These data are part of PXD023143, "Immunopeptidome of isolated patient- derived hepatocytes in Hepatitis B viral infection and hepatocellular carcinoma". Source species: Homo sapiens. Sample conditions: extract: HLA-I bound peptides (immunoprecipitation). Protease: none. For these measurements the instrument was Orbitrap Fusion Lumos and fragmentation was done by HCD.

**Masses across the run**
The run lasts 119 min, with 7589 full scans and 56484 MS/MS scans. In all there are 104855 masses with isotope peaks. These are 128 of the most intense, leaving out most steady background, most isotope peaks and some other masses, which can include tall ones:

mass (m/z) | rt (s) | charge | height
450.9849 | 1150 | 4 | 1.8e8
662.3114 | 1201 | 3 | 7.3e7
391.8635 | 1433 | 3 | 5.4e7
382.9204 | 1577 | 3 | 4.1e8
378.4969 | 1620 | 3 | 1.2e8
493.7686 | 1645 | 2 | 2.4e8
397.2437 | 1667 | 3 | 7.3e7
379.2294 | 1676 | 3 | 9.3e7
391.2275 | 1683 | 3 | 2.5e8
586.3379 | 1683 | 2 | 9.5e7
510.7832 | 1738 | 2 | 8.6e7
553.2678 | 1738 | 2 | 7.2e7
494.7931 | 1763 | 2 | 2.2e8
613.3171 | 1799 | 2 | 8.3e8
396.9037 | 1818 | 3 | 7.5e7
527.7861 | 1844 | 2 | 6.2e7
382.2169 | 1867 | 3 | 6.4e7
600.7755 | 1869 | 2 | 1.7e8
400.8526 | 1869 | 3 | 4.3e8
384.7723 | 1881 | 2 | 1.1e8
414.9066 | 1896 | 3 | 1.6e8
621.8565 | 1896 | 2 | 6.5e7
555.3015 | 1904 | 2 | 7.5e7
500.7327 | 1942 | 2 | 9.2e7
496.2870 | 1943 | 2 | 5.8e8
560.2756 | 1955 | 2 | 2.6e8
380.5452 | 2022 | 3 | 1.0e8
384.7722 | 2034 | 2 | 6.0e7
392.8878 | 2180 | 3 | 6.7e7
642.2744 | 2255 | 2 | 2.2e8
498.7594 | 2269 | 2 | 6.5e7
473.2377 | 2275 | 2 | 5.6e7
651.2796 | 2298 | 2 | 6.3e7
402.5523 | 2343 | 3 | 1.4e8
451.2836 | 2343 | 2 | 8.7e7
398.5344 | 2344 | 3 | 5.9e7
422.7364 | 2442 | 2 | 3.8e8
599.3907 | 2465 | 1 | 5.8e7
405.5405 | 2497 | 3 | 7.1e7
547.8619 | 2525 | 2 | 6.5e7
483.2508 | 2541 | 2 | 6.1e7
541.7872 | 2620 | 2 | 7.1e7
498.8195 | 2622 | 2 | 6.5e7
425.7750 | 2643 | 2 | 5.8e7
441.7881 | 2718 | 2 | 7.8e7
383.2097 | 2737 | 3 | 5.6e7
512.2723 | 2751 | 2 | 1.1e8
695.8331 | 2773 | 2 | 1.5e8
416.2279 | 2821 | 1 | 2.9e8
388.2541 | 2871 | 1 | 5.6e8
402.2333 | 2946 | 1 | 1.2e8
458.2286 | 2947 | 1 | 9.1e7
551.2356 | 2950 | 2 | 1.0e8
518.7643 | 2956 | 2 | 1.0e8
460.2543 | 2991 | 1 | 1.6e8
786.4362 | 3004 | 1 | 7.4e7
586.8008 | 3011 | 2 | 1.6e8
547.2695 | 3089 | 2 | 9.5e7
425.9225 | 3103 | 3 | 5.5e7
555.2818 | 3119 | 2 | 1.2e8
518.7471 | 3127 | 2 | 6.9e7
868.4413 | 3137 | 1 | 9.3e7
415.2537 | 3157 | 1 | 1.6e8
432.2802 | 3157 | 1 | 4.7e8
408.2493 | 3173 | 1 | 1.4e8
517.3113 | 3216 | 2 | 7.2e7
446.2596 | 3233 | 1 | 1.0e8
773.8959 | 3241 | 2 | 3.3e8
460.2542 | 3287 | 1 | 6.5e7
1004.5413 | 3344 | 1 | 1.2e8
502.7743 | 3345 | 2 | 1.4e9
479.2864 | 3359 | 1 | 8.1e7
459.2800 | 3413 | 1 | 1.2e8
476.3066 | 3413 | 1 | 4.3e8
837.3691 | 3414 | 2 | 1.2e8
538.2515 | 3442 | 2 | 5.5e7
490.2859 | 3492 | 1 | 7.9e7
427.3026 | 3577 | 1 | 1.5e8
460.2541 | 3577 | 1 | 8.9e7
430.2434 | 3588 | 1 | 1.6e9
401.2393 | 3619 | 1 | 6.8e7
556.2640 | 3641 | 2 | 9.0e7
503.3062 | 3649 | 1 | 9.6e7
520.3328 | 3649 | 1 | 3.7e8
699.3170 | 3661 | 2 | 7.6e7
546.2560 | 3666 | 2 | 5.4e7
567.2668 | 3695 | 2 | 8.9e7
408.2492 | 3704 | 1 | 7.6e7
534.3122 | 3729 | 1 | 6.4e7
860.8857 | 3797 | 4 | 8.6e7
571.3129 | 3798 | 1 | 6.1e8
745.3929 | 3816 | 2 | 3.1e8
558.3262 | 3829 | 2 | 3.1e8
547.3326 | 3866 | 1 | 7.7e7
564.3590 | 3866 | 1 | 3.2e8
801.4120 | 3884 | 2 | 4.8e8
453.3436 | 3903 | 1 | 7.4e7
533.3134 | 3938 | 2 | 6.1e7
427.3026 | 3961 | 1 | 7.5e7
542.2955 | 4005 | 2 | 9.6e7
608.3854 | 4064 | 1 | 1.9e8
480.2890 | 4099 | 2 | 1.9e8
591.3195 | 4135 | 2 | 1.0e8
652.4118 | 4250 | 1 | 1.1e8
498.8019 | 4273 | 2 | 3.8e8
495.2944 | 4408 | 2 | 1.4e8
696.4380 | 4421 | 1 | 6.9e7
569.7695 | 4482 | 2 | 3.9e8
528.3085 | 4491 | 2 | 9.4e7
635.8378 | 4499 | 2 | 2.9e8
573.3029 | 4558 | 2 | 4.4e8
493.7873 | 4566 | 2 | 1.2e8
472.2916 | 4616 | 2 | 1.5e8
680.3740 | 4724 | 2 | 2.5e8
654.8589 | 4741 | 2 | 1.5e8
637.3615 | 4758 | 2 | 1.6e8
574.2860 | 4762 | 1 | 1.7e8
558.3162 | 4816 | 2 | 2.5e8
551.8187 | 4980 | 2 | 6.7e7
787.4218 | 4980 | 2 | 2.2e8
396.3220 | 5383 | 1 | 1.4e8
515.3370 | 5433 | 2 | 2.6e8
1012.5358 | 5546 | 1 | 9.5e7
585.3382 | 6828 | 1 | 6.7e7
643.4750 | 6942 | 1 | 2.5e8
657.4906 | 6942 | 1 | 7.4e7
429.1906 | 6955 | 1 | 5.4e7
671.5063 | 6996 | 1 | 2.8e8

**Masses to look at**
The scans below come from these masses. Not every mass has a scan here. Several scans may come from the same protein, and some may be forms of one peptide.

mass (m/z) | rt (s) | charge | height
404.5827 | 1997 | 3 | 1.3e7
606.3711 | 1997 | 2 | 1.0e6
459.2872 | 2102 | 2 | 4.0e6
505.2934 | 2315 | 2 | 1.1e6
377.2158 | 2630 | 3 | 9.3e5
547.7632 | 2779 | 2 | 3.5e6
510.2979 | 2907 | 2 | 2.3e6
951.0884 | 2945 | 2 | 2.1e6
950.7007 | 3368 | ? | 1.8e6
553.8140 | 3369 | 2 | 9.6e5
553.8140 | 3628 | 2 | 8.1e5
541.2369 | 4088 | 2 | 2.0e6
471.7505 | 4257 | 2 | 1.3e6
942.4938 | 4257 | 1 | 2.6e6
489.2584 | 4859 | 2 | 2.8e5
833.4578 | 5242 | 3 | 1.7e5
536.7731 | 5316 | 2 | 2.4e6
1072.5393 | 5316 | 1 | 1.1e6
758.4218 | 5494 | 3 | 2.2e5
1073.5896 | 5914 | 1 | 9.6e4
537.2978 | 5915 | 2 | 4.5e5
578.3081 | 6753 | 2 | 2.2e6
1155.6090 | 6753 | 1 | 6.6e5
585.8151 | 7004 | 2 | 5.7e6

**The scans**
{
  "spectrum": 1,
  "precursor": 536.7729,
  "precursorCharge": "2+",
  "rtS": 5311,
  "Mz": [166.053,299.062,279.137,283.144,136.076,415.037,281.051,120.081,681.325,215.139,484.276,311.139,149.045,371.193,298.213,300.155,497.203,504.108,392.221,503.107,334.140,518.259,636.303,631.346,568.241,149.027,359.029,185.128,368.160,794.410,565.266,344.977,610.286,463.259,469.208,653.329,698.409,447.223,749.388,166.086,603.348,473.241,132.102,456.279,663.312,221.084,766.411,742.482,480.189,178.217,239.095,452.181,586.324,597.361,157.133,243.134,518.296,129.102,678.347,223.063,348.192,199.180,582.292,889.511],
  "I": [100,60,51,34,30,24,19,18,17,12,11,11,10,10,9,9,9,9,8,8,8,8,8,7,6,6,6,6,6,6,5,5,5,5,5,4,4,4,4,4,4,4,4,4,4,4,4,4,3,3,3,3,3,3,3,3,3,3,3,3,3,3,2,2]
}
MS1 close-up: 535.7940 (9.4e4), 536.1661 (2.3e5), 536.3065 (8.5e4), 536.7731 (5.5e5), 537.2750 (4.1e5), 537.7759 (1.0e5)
Peak identities:
120.081	imm F
136.076	imm Y
157.133	internal IA-CO
166.053	y1
185.128	internal IA
215.139	y2-CH4SO
243.134	internal EI
279.137	y2
283.144	a2
298.213	internal IAL
300.155	internal GEI
311.139	b2
334.140	internal FGE
368.160	b3
371.193	internal GEIA
392.221	y3
447.223	internal FGEI
463.259	y4
469.208	a4
497.203	b4
582.292	a5
610.286	b5
653.329	a6
663.312	b6-H2O
681.325	b6
698.409	y7-CH4SO
766.411	a7
794.410	b7
Peptide call: YFGEIALLM(ox) (prob. 0.99)
Protein: cAMP-dependent protein kinase type I-alpha regulatory subunit (PRKAR1A, P10644)

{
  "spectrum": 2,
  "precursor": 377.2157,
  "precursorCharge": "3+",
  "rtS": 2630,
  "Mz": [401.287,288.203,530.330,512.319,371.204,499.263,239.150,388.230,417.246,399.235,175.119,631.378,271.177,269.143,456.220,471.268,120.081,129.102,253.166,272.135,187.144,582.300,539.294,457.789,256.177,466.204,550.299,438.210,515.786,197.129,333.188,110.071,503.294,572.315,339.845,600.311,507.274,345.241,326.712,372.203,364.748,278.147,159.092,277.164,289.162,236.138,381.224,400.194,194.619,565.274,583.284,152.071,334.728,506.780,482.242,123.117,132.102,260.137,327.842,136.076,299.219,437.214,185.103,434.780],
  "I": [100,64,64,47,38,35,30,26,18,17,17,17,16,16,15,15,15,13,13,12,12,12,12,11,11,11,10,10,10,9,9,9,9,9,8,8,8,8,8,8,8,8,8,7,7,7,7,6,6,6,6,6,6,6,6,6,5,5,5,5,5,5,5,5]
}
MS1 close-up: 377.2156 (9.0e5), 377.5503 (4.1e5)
Peak identities:
120.081	b2-NH3++
132.102	y1
239.150	b2-NH3
256.177	b2
271.177	y2-NH3
272.135	internal RD
288.203	y2
371.204	b3
381.224	internal ELR-H2O
399.235	internal ELR
400.194	internal RDQ
401.287	y3
471.268	a4
499.263	b4
506.780	y8-H2O++
507.274	y8-NH3++
512.319	y4-H2O
515.786	y8++
530.330	y4
572.315	a5
582.300	b5-H2O
583.284	b5-NH3
600.311	b5
631.378	y5
Peptide call: VRDQTELRL (prob. 0.99)
Protein: Interleukin-1 receptor-associated kinase 1 (IRAK1, P51617)

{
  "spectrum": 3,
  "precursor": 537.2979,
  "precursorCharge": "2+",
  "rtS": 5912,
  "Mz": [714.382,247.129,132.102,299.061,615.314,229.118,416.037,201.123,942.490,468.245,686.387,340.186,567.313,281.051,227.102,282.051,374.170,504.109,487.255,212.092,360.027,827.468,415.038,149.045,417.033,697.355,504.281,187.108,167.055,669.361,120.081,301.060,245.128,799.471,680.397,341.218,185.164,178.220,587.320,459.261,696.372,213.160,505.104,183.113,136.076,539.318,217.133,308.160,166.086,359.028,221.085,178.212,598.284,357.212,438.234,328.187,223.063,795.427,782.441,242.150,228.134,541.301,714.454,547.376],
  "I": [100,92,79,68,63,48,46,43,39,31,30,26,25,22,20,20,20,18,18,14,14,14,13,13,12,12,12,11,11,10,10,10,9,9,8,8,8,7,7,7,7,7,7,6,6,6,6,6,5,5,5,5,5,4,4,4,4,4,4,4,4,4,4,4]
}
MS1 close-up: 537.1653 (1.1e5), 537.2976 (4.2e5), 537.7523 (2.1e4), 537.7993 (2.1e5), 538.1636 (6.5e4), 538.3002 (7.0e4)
Peak identities:
120.081	imm F
132.102	y1
185.164	internal VL-CO
213.160	internal VL
217.133	a2
227.102	internal PE
228.134	internal QV
229.118	y2-H2O
242.150	internal LQ
245.128	b2
247.129	y2
328.187	internal VLD
340.186	internal PEL
341.218	internal LQV
374.170	b3
459.261	a4
468.245	internal PELQ
487.255	b4
567.313	internal PELQV
587.320	a5
598.284	b5-NH3
615.314	b5
680.397	internal PELQVL
686.387	a6
696.372	b6-H2O
697.355	b6-NH3
714.382	b6
799.471	a7
827.468	b7
942.490	b8
Peptide call: FPELQVLDL (prob. 0.95)
Protein: Toll-like receptor 4 (TLR4, O00206)

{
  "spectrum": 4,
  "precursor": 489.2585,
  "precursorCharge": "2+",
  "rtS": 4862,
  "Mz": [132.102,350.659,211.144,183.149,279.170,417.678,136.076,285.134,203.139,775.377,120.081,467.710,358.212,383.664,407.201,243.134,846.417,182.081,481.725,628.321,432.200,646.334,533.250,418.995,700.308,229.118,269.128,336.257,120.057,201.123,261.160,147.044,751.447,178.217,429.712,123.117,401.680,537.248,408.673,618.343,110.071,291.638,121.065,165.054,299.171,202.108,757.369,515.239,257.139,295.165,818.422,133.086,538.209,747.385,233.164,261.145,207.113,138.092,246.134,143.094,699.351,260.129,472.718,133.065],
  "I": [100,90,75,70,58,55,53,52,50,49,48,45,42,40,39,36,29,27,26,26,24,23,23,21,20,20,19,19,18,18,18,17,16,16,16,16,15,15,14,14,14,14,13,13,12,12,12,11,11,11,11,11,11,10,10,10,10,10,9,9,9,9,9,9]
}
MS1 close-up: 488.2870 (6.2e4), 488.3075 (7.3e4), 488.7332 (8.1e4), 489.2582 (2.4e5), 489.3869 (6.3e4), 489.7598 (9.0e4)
Peak identities:
110.071	imm H
120.081	imm F
132.102	y1
203.139	y2
257.139	a2
285.134	b2
432.200	b3
515.239	b4-H2O
533.250	b4
618.343	a5
628.321	b5-H2O
646.334	b5
747.385	a6
757.369	b6-H2O
775.377	b6
818.422	a7
846.417	b7
Peptide call: FHFTLEAL (prob. 0.99)
Protein: BAI1-associated protein 3 (BAIAP3, O94812)

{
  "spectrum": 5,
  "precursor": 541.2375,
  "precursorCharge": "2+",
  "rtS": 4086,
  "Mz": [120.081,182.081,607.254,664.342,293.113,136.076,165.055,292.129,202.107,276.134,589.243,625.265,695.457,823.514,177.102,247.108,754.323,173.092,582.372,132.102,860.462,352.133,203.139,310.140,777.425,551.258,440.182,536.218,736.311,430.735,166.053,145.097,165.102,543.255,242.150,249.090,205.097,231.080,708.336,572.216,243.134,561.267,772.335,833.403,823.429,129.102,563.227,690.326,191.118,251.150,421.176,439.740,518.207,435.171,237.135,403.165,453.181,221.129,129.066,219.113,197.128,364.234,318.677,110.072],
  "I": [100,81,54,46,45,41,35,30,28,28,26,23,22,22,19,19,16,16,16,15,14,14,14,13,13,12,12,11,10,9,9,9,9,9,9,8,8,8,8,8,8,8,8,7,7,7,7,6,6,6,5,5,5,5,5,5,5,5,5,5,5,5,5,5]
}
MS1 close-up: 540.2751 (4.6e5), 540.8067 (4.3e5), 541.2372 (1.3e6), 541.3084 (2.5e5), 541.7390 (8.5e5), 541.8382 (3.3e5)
Peak identities:
120.081	imm F
136.076	imm Y
145.097	internal TA-CO
173.092	internal TA
177.102	a2
182.081	y1
191.118	internal AF-CO
205.097	b2
219.113	internal AF
231.080	internal M(ox)T-H2O
249.090	internal M(ox)T
276.134	internal FQ
292.129	y2-H2O
293.113	y2-NH3
310.140	y2
352.133	b3
421.176	internal M(ox)TTA
435.171	b4-H2O
440.182	y3-NH3
453.181	b4
536.218	b5-H2O
561.267	b6-CH4SO
607.254	b6-H2O
625.265	b6
708.336	b7-CH4SO
754.323	b7-H2O
772.335	b7
Peptide call: GFM(ox)TTAFQY (prob. 0.99)
Protein: Cathepsin S (CTSS, P25774)

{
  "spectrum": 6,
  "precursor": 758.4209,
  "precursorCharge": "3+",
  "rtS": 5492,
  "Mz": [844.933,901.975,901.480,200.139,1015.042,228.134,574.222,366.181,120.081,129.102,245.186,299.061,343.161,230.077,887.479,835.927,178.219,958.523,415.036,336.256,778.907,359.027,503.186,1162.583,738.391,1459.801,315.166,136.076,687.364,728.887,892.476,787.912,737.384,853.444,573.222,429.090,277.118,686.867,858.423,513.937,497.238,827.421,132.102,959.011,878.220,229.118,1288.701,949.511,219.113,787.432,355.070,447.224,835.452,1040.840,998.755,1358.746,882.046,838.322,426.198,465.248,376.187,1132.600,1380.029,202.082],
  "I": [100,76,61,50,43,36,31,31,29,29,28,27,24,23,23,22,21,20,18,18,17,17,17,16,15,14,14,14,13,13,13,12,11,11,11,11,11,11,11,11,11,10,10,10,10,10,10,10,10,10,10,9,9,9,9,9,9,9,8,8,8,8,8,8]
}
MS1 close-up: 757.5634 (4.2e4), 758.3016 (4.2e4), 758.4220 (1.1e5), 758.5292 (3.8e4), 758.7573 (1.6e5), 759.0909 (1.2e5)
Peak identities:
120.081	imm F
132.102	y1
200.139	internal AK
202.082	a2
228.134	internal NL
229.118	internal DI
230.077	b2
245.186	y2
315.166	a3
343.161	b3
426.198	b4-H2O
497.238	b5-H2O
686.867	b12++
687.364	b12++ 13C
737.384	b13++
778.907	b14-H2O++
787.912	b14++
835.927	b15-H2O++
844.933	b15++
892.476	b16-H2O++
901.480	b16++
901.975	b16++ 13C
949.511	b17-NH3++
1015.042	b18++
1162.583	b10
Peptide call: NDITAKERFSPLTTNLINLL (prob. 0.99)
Protein: ATP synthase peripheral stalk subunit OSCP, mitochondrial (ATP5PO, P48047)

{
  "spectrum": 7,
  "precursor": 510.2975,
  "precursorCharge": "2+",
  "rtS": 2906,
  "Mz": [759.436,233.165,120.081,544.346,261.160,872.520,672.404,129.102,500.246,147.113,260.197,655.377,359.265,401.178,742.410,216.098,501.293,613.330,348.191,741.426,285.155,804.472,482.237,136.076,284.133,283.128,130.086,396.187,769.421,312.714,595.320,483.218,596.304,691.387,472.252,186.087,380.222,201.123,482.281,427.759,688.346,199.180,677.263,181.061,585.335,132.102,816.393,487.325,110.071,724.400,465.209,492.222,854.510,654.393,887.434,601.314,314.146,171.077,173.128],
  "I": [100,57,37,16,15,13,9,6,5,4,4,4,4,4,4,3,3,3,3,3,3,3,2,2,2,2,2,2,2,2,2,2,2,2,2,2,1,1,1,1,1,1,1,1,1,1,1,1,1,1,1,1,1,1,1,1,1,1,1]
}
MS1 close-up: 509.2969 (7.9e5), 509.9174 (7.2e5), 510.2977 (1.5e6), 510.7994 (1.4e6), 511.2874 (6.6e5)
Peak identities:
120.081	imm F
129.102	y1-H2O
130.086	y1-NH3
147.113	y1
173.128	internal LS-CO
186.087	internal QG
201.123	internal LS
216.098	internal SQ
233.165	a2
260.197	y2
261.160	b2
285.155	internal GQV
314.146	internal QGQ
348.191	b3
359.265	y3
380.222	y7++
401.178	internal SQGQ
427.759	y8-H2O++
487.325	y4
501.293	p-H2O++
544.346	y5
655.377	y6-NH3
672.404	y6
741.426	y7-H2O
742.410	y7-NH3
759.436	y7
854.510	y8-H2O
872.520	y8
Peptide call: FLSQGQVLK (prob. 0.99)
Protein: ATP synthase peripheral stalk subunit OSCP, mitochondrial (ATP5PO, P48047)

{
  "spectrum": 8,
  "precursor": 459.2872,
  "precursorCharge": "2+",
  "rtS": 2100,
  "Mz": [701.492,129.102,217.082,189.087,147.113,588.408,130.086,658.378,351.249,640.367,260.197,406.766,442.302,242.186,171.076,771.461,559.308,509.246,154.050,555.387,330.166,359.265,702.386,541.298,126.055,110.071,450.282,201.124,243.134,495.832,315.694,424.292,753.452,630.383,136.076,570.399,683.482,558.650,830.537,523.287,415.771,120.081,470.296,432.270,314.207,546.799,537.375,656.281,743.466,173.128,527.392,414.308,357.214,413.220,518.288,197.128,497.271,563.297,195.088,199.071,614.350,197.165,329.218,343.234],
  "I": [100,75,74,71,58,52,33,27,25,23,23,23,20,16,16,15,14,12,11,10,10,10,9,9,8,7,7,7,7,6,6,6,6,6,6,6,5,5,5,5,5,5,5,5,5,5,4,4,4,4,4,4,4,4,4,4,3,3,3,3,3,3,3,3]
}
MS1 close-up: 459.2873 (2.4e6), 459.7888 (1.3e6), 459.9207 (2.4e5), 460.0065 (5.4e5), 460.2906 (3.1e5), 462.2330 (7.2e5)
Peak identities:
129.102	y1-H2O
130.086	y1-NH3
147.113	y1
173.128	internal TV-CO
189.087	a2
199.071	b2-H2O
201.124	internal TV
217.082	b2
242.186	y2-H2O
243.134	internal EL
260.197	y2
314.207	internal TVL
329.218	internal KTV
330.166	b3
343.234	internal LKT
351.249	y6++
359.265	y3
406.766	y7-H2O++
415.771	y7++
442.302	y4-H2O
450.282	p-H2O++
541.298	b5-H2O
559.308	b5
570.399	y5-H2O
588.408	y5
630.383	a6
640.367	b6-H2O
658.378	b6
683.482	y6-H2O
701.492	y6
743.466	a7
753.452	b7-H2O
771.461	b7
830.537	y7
Peptide call: SELKTVLK (prob. 0.98)
Protein: ATP synthase peripheral stalk subunit OSCP, mitochondrial (ATP5PO, P48047)

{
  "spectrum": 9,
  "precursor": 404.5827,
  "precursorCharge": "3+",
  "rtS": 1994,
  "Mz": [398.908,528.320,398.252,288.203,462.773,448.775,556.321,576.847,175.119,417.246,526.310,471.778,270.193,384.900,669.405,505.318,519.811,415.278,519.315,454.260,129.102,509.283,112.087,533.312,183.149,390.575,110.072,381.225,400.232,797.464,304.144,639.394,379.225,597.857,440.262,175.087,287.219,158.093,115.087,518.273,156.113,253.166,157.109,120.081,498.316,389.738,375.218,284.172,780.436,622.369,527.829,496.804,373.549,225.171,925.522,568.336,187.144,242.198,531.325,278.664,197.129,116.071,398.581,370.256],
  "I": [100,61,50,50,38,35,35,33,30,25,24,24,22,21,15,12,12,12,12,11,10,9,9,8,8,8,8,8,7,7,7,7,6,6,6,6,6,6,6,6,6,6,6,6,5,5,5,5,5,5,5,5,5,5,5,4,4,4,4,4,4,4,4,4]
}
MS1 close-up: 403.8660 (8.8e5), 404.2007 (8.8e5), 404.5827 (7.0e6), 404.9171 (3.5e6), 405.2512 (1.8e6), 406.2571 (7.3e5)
Peak identities:
112.087	imm R-NH3
157.109	y1-H2O
158.093	y1-NH3
175.119	y1
242.198	a2
253.166	b2-NH3
270.193	b2
278.664	y4-NH3++
288.203	y2
370.256	a3
381.225	b3-NH3
389.738	b6-NH3++
398.252	b3
398.581	p-H2O+++
398.908	p-NH3+++
417.246	y3
454.260	b7-NH3++
462.773	b7++
471.778	y7++
498.316	a4
509.283	b4-NH3
519.315	b8++
519.811	y8-NH3++
526.310	b4
528.320	y8++
556.321	y4-NH3
622.369	b5-NH3
639.394	b5
669.405	y5-NH3
797.464	y6-NH3
925.522	y7-NH3
Peptide call: RLQQLRELR (prob. 0.99)
Protein: NADH dehydrogenase [ubiquinone] 1 beta subcomplex subunit 6 (NDUFB6, O95139)

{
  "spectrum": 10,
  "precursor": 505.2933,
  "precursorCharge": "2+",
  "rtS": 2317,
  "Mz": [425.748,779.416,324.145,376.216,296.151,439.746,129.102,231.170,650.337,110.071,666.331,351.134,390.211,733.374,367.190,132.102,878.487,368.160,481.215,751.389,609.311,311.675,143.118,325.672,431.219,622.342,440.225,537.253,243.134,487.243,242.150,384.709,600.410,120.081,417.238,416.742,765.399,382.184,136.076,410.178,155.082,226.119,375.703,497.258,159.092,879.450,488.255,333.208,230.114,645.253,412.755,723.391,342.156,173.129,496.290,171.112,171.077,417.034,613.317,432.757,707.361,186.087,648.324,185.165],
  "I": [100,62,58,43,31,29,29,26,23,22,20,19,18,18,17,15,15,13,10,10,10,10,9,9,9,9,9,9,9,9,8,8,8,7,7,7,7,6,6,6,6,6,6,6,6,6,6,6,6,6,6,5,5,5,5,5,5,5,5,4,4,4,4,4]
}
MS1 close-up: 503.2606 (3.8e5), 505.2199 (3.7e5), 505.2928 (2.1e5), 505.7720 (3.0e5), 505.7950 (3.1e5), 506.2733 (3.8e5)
Peak identities:
110.071	imm H
132.102	y1
186.087	b3
231.170	y2
296.151	b7-H2O++
382.184	a5
390.211	b9++
410.178	b5
412.755	y8++
439.746	b10++
481.215	b6
496.290	p-H2O++
600.410	y6
609.311	b7
648.324	b8-H2O
666.331	b8
779.416	b9
878.487	b10
Peptide call: GGASHAKGIVL (prob. 0.99)
Protein: Small ribosomal subunit protein uS12 (RPS23, P62266)

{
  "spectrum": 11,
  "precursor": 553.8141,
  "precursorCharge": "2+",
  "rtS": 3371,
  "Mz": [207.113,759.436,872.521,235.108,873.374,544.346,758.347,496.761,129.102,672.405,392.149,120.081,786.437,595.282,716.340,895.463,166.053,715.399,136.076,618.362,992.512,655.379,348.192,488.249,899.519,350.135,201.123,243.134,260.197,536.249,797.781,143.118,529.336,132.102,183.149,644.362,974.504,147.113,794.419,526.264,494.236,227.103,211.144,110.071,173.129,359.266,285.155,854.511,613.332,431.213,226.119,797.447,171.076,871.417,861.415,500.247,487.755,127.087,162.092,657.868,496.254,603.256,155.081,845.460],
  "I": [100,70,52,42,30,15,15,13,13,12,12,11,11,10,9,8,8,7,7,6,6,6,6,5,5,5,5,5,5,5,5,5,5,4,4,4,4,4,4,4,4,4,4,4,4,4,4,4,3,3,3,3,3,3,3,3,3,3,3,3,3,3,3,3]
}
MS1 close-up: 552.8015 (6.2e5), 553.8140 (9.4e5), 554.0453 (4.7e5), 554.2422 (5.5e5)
Relative to scan 7, the neutral mass is about 87.03 Da heavier. Shared peaks include scan 7's y1, y2, y3, y5, y6, y7 and y8. Shifted by that mass: that scan's b2 to 348.192 (b3 here).
Peak identities:
120.081	imm F
129.102	y1-H2O
147.113	y1
173.129	internal LS-CO
201.123	internal LS
207.113	a2
235.108	b2
260.197	y2
285.155	internal GQV
348.192	b3
359.266	y3
544.346	y5
655.379	y6-NH3
672.405	y6
759.436	y7
854.511	y8-H2O
872.521	y8
Peptide call: SFLSQGQVLK (prob. 0.99)
Protein: ATP synthase peripheral stalk subunit OSCP, mitochondrial (ATP5PO, P48047)

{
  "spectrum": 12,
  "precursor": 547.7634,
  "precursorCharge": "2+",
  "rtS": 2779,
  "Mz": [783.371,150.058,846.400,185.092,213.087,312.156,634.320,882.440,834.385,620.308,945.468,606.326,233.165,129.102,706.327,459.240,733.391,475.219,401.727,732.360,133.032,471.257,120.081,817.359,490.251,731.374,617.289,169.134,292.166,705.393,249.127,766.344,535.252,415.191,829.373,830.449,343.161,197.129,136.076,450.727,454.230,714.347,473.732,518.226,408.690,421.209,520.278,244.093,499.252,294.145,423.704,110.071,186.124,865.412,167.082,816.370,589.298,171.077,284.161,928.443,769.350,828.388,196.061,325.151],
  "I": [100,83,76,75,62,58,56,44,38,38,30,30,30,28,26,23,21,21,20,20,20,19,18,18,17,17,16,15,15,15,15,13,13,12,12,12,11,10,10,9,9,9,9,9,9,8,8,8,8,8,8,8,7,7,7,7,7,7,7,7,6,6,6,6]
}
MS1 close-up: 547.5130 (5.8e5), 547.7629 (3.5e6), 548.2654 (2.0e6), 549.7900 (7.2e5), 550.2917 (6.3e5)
Peak identities:
136.076	imm Y
150.058	y1
169.134	internal PV-CO
185.092	a2
197.129	internal PV
213.087	b2
244.093	internal EN
249.127	y2
284.161	a3
292.166	internal YK
294.145	b3-H2O
312.156	b3
325.151	internal ENV-H2O
343.161	internal ENV
415.191	b7-NH3++
421.209	internal YKE
423.704	b7++
471.257	internal KENV
475.219	b4
490.251	y8++
520.278	internal VYKE
535.252	internal YKEN
620.308	y5
714.347	b6-H2O
731.374	internal PVYKEN
732.360	b6
766.344	y6-NH3
783.371	y6
828.388	b7-H2O
829.373	b7-NH3
846.400	b7
865.412	y7-NH3
882.440	y7
928.443	b8-NH3
945.468	b8
Peptide call: DPVYKENVM (prob. 0.99)
Protein: UDP-glucuronosyltransferase 2B15 (UGT2B15, P54855)

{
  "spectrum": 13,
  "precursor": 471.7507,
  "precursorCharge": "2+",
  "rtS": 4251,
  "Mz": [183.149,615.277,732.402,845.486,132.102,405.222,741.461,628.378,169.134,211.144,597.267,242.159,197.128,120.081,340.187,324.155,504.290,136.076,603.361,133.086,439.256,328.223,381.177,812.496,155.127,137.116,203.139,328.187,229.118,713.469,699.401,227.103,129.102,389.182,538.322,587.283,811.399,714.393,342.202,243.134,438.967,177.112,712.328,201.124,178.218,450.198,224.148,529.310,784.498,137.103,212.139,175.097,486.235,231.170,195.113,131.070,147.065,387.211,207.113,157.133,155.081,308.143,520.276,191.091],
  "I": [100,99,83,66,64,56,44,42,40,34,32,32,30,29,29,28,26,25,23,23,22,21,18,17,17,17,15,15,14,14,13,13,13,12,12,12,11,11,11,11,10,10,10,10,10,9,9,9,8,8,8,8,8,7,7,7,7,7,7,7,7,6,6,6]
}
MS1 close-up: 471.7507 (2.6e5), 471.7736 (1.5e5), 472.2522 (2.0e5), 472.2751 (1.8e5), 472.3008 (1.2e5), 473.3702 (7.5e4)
Peak identities:
120.081	imm F
132.102	y1
207.113	a2
231.170	y2
324.155	internal PPE
328.223	y3
381.177	internal GPPE
389.182	b4
439.256	y4-H2O
486.235	b5
520.276	internal PPEPV
587.283	a6
597.267	b6-H2O
615.277	b6
712.328	b7
811.399	b8
Peptide call: FSGPPEPVL (prob. 0.98)
Protein: Protein transport protein Sec23A (SEC23A, Q15436)

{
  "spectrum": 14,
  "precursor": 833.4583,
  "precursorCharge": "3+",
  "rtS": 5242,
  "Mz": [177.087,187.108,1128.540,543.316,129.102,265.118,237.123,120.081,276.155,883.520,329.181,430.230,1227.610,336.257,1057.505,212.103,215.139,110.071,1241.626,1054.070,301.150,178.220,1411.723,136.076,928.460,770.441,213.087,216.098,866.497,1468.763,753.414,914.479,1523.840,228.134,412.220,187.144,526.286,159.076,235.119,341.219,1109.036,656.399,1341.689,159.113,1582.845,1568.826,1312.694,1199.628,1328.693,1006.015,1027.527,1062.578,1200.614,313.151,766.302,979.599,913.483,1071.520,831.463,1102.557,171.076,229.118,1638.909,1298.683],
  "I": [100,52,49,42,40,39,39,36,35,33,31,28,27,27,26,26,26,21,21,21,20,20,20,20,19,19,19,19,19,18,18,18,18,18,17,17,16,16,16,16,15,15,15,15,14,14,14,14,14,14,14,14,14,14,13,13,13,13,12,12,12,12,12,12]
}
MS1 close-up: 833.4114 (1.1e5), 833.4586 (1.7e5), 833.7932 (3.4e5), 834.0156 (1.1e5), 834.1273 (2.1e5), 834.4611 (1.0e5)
Peak identities:
159.076	y2-H2O
177.087	y2
187.144	a2
215.139	b2
276.155	y3
329.181	internal TNL
341.219	internal NLI
412.220	b4-H2O
430.230	b4
526.286	b5-NH3
543.316	b5
656.399	b6
753.414	b7-NH3
770.441	b7
866.497	b8-NH3
883.520	b8
913.483	y18-NH3++
1054.070	b20-NH3++
1062.578	b20++
1523.840	b14
Peptide call: LTTNLINLLAENGRLSNTQGVVSA (prob. 0.90)
Protein: ATP synthase peripheral stalk subunit OSCP, mitochondrial (ATP5PO, P48047)

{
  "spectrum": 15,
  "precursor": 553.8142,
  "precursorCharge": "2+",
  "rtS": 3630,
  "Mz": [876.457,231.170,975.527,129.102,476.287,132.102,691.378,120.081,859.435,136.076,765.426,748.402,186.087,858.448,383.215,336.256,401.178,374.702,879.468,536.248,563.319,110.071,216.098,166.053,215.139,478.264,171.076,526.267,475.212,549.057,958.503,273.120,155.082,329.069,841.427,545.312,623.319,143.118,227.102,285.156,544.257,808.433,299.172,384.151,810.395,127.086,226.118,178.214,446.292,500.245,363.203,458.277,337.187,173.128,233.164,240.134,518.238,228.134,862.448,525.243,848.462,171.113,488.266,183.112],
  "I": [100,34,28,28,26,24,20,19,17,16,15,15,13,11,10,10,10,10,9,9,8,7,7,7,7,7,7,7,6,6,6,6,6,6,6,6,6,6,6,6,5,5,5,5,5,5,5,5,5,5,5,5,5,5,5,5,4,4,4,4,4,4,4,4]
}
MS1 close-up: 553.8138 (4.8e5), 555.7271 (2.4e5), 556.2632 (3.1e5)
Peak identities:
120.081	imm F
132.102	y1
186.087	internal QG
216.098	internal SQ
228.134	internal QV
231.170	y2
273.120	internal SQG
285.156	internal GQV
337.187	b6-H2O++
363.203	b3
374.702	b7++
401.178	internal SQGQ
458.277	b4-H2O
476.287	b4
488.266	b9++
545.312	b5-H2O
563.319	b5
691.378	b6
748.402	b7
848.462	a8
858.448	b8-H2O
859.435	b8-NH3
876.457	b8
958.503	b9-NH3
975.527	b9
Peptide call: KSFLSQGQVL (prob. 0.99)
Protein: ATP synthase peripheral stalk subunit OSCP, mitochondrial (ATP5PO, P48047)

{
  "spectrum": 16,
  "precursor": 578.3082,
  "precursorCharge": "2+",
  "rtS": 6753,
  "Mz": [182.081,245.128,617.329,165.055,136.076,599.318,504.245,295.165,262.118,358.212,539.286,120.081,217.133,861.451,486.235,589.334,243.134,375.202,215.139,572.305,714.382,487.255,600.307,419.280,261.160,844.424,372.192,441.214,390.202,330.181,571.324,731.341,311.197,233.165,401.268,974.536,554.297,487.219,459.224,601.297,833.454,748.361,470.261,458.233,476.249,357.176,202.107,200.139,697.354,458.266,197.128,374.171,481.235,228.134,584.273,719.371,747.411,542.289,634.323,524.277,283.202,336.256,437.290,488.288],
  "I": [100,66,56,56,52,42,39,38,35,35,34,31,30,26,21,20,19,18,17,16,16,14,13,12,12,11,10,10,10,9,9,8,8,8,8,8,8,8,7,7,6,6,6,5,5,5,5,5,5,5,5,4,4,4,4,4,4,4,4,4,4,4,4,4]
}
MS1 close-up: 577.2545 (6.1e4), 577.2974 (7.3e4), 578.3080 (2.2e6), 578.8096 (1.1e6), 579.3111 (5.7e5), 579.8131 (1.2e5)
Peak identities:
120.081	imm F
136.076	imm Y
182.081	y1
200.139	internal NI-CO
215.139	a2
217.133	internal PF-CO
228.134	internal NI
233.165	internal LF-CO
243.134	b2
245.128	internal PF
261.160	internal LF
262.118	internal FN
295.165	y2
358.212	internal IPF
372.192	b3-H2O
375.202	internal LFN
390.202	b3
476.249	a4
486.235	b4-H2O
487.219	b4-NH3
488.288	internal LFNI
504.245	b4
539.286	y4
589.334	a5
599.318	b5-H2O
600.307	b5-NH3
617.329	b5
697.354	b6-NH3
714.382	b6
833.454	a7
844.424	b7-NH3
861.451	b7
974.536	b8
Peptide call: ELFNIPFLY (prob. 0.99)
Protein: UDP-glucuronosyltransferase 2B15 (UGT2B15, P54855)

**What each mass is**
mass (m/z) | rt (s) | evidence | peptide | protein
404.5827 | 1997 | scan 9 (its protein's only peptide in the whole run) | RLQQLRELR | NDUFB6 (rests on one peptide)
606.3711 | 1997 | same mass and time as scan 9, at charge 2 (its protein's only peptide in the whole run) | RLQQLRELR | NDUFB6 (rests on one peptide)
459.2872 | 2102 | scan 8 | SELKTVLK | ATP5PO
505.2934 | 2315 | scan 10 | GGASHAKGIVL | RPS23
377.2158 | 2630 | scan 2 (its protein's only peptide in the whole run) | VRDQTELRL | IRAK1 (rests on one peptide)
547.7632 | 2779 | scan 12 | DPVYKENVM | UGT2B15
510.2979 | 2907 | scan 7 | FLSQGQVLK | ATP5PO
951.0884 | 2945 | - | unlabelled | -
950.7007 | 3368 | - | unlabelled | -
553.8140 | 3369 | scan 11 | SFLSQGQVLK | ATP5PO
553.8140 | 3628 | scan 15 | KSFLSQGQVL | ATP5PO
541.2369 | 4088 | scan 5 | GFM(ox)TTAFQY | CTSS
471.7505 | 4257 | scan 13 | FSGPPEPVL | SEC23A
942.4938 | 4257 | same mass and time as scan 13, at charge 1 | FSGPPEPVL | SEC23A
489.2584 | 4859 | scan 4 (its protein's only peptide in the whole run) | FHFTLEAL | BAIAP3 (rests on one peptide)
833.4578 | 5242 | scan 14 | LTTNLINLLAENGRLSNTQGVVSA | ATP5PO
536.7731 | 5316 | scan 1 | YFGEIALLM(ox) | PRKAR1A
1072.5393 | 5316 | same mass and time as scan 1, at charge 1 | YFGEIALLM(ox) | PRKAR1A
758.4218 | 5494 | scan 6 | NDITAKERFSPLTTNLINLL | ATP5PO
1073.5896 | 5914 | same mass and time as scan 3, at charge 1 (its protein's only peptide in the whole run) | FPELQVLDL | TLR4 (rests on one peptide)
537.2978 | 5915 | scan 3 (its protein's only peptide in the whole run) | FPELQVLDL | TLR4 (rests on one peptide)
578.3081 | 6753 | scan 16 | ELFNIPFLY | UGT2B15
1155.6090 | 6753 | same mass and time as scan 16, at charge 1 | ELFNIPFLY | UGT2B15
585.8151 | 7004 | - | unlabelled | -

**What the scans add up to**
- Scans 6, 7, 8, 11, 14 and 15: 6 peptides of ATP synthase peripheral stalk subunit OSCP, mitochondrial (ATP5PO, P48047). These scans cover residues 93-127 and 155-172 of its 213 residues.
- Scans 12 and 16: 2 peptides of UDP-glucuronosyltransferase 2B15 (UGT2B15, P54855). These scans cover residues 163-171 and 436-444 of its 530 residues.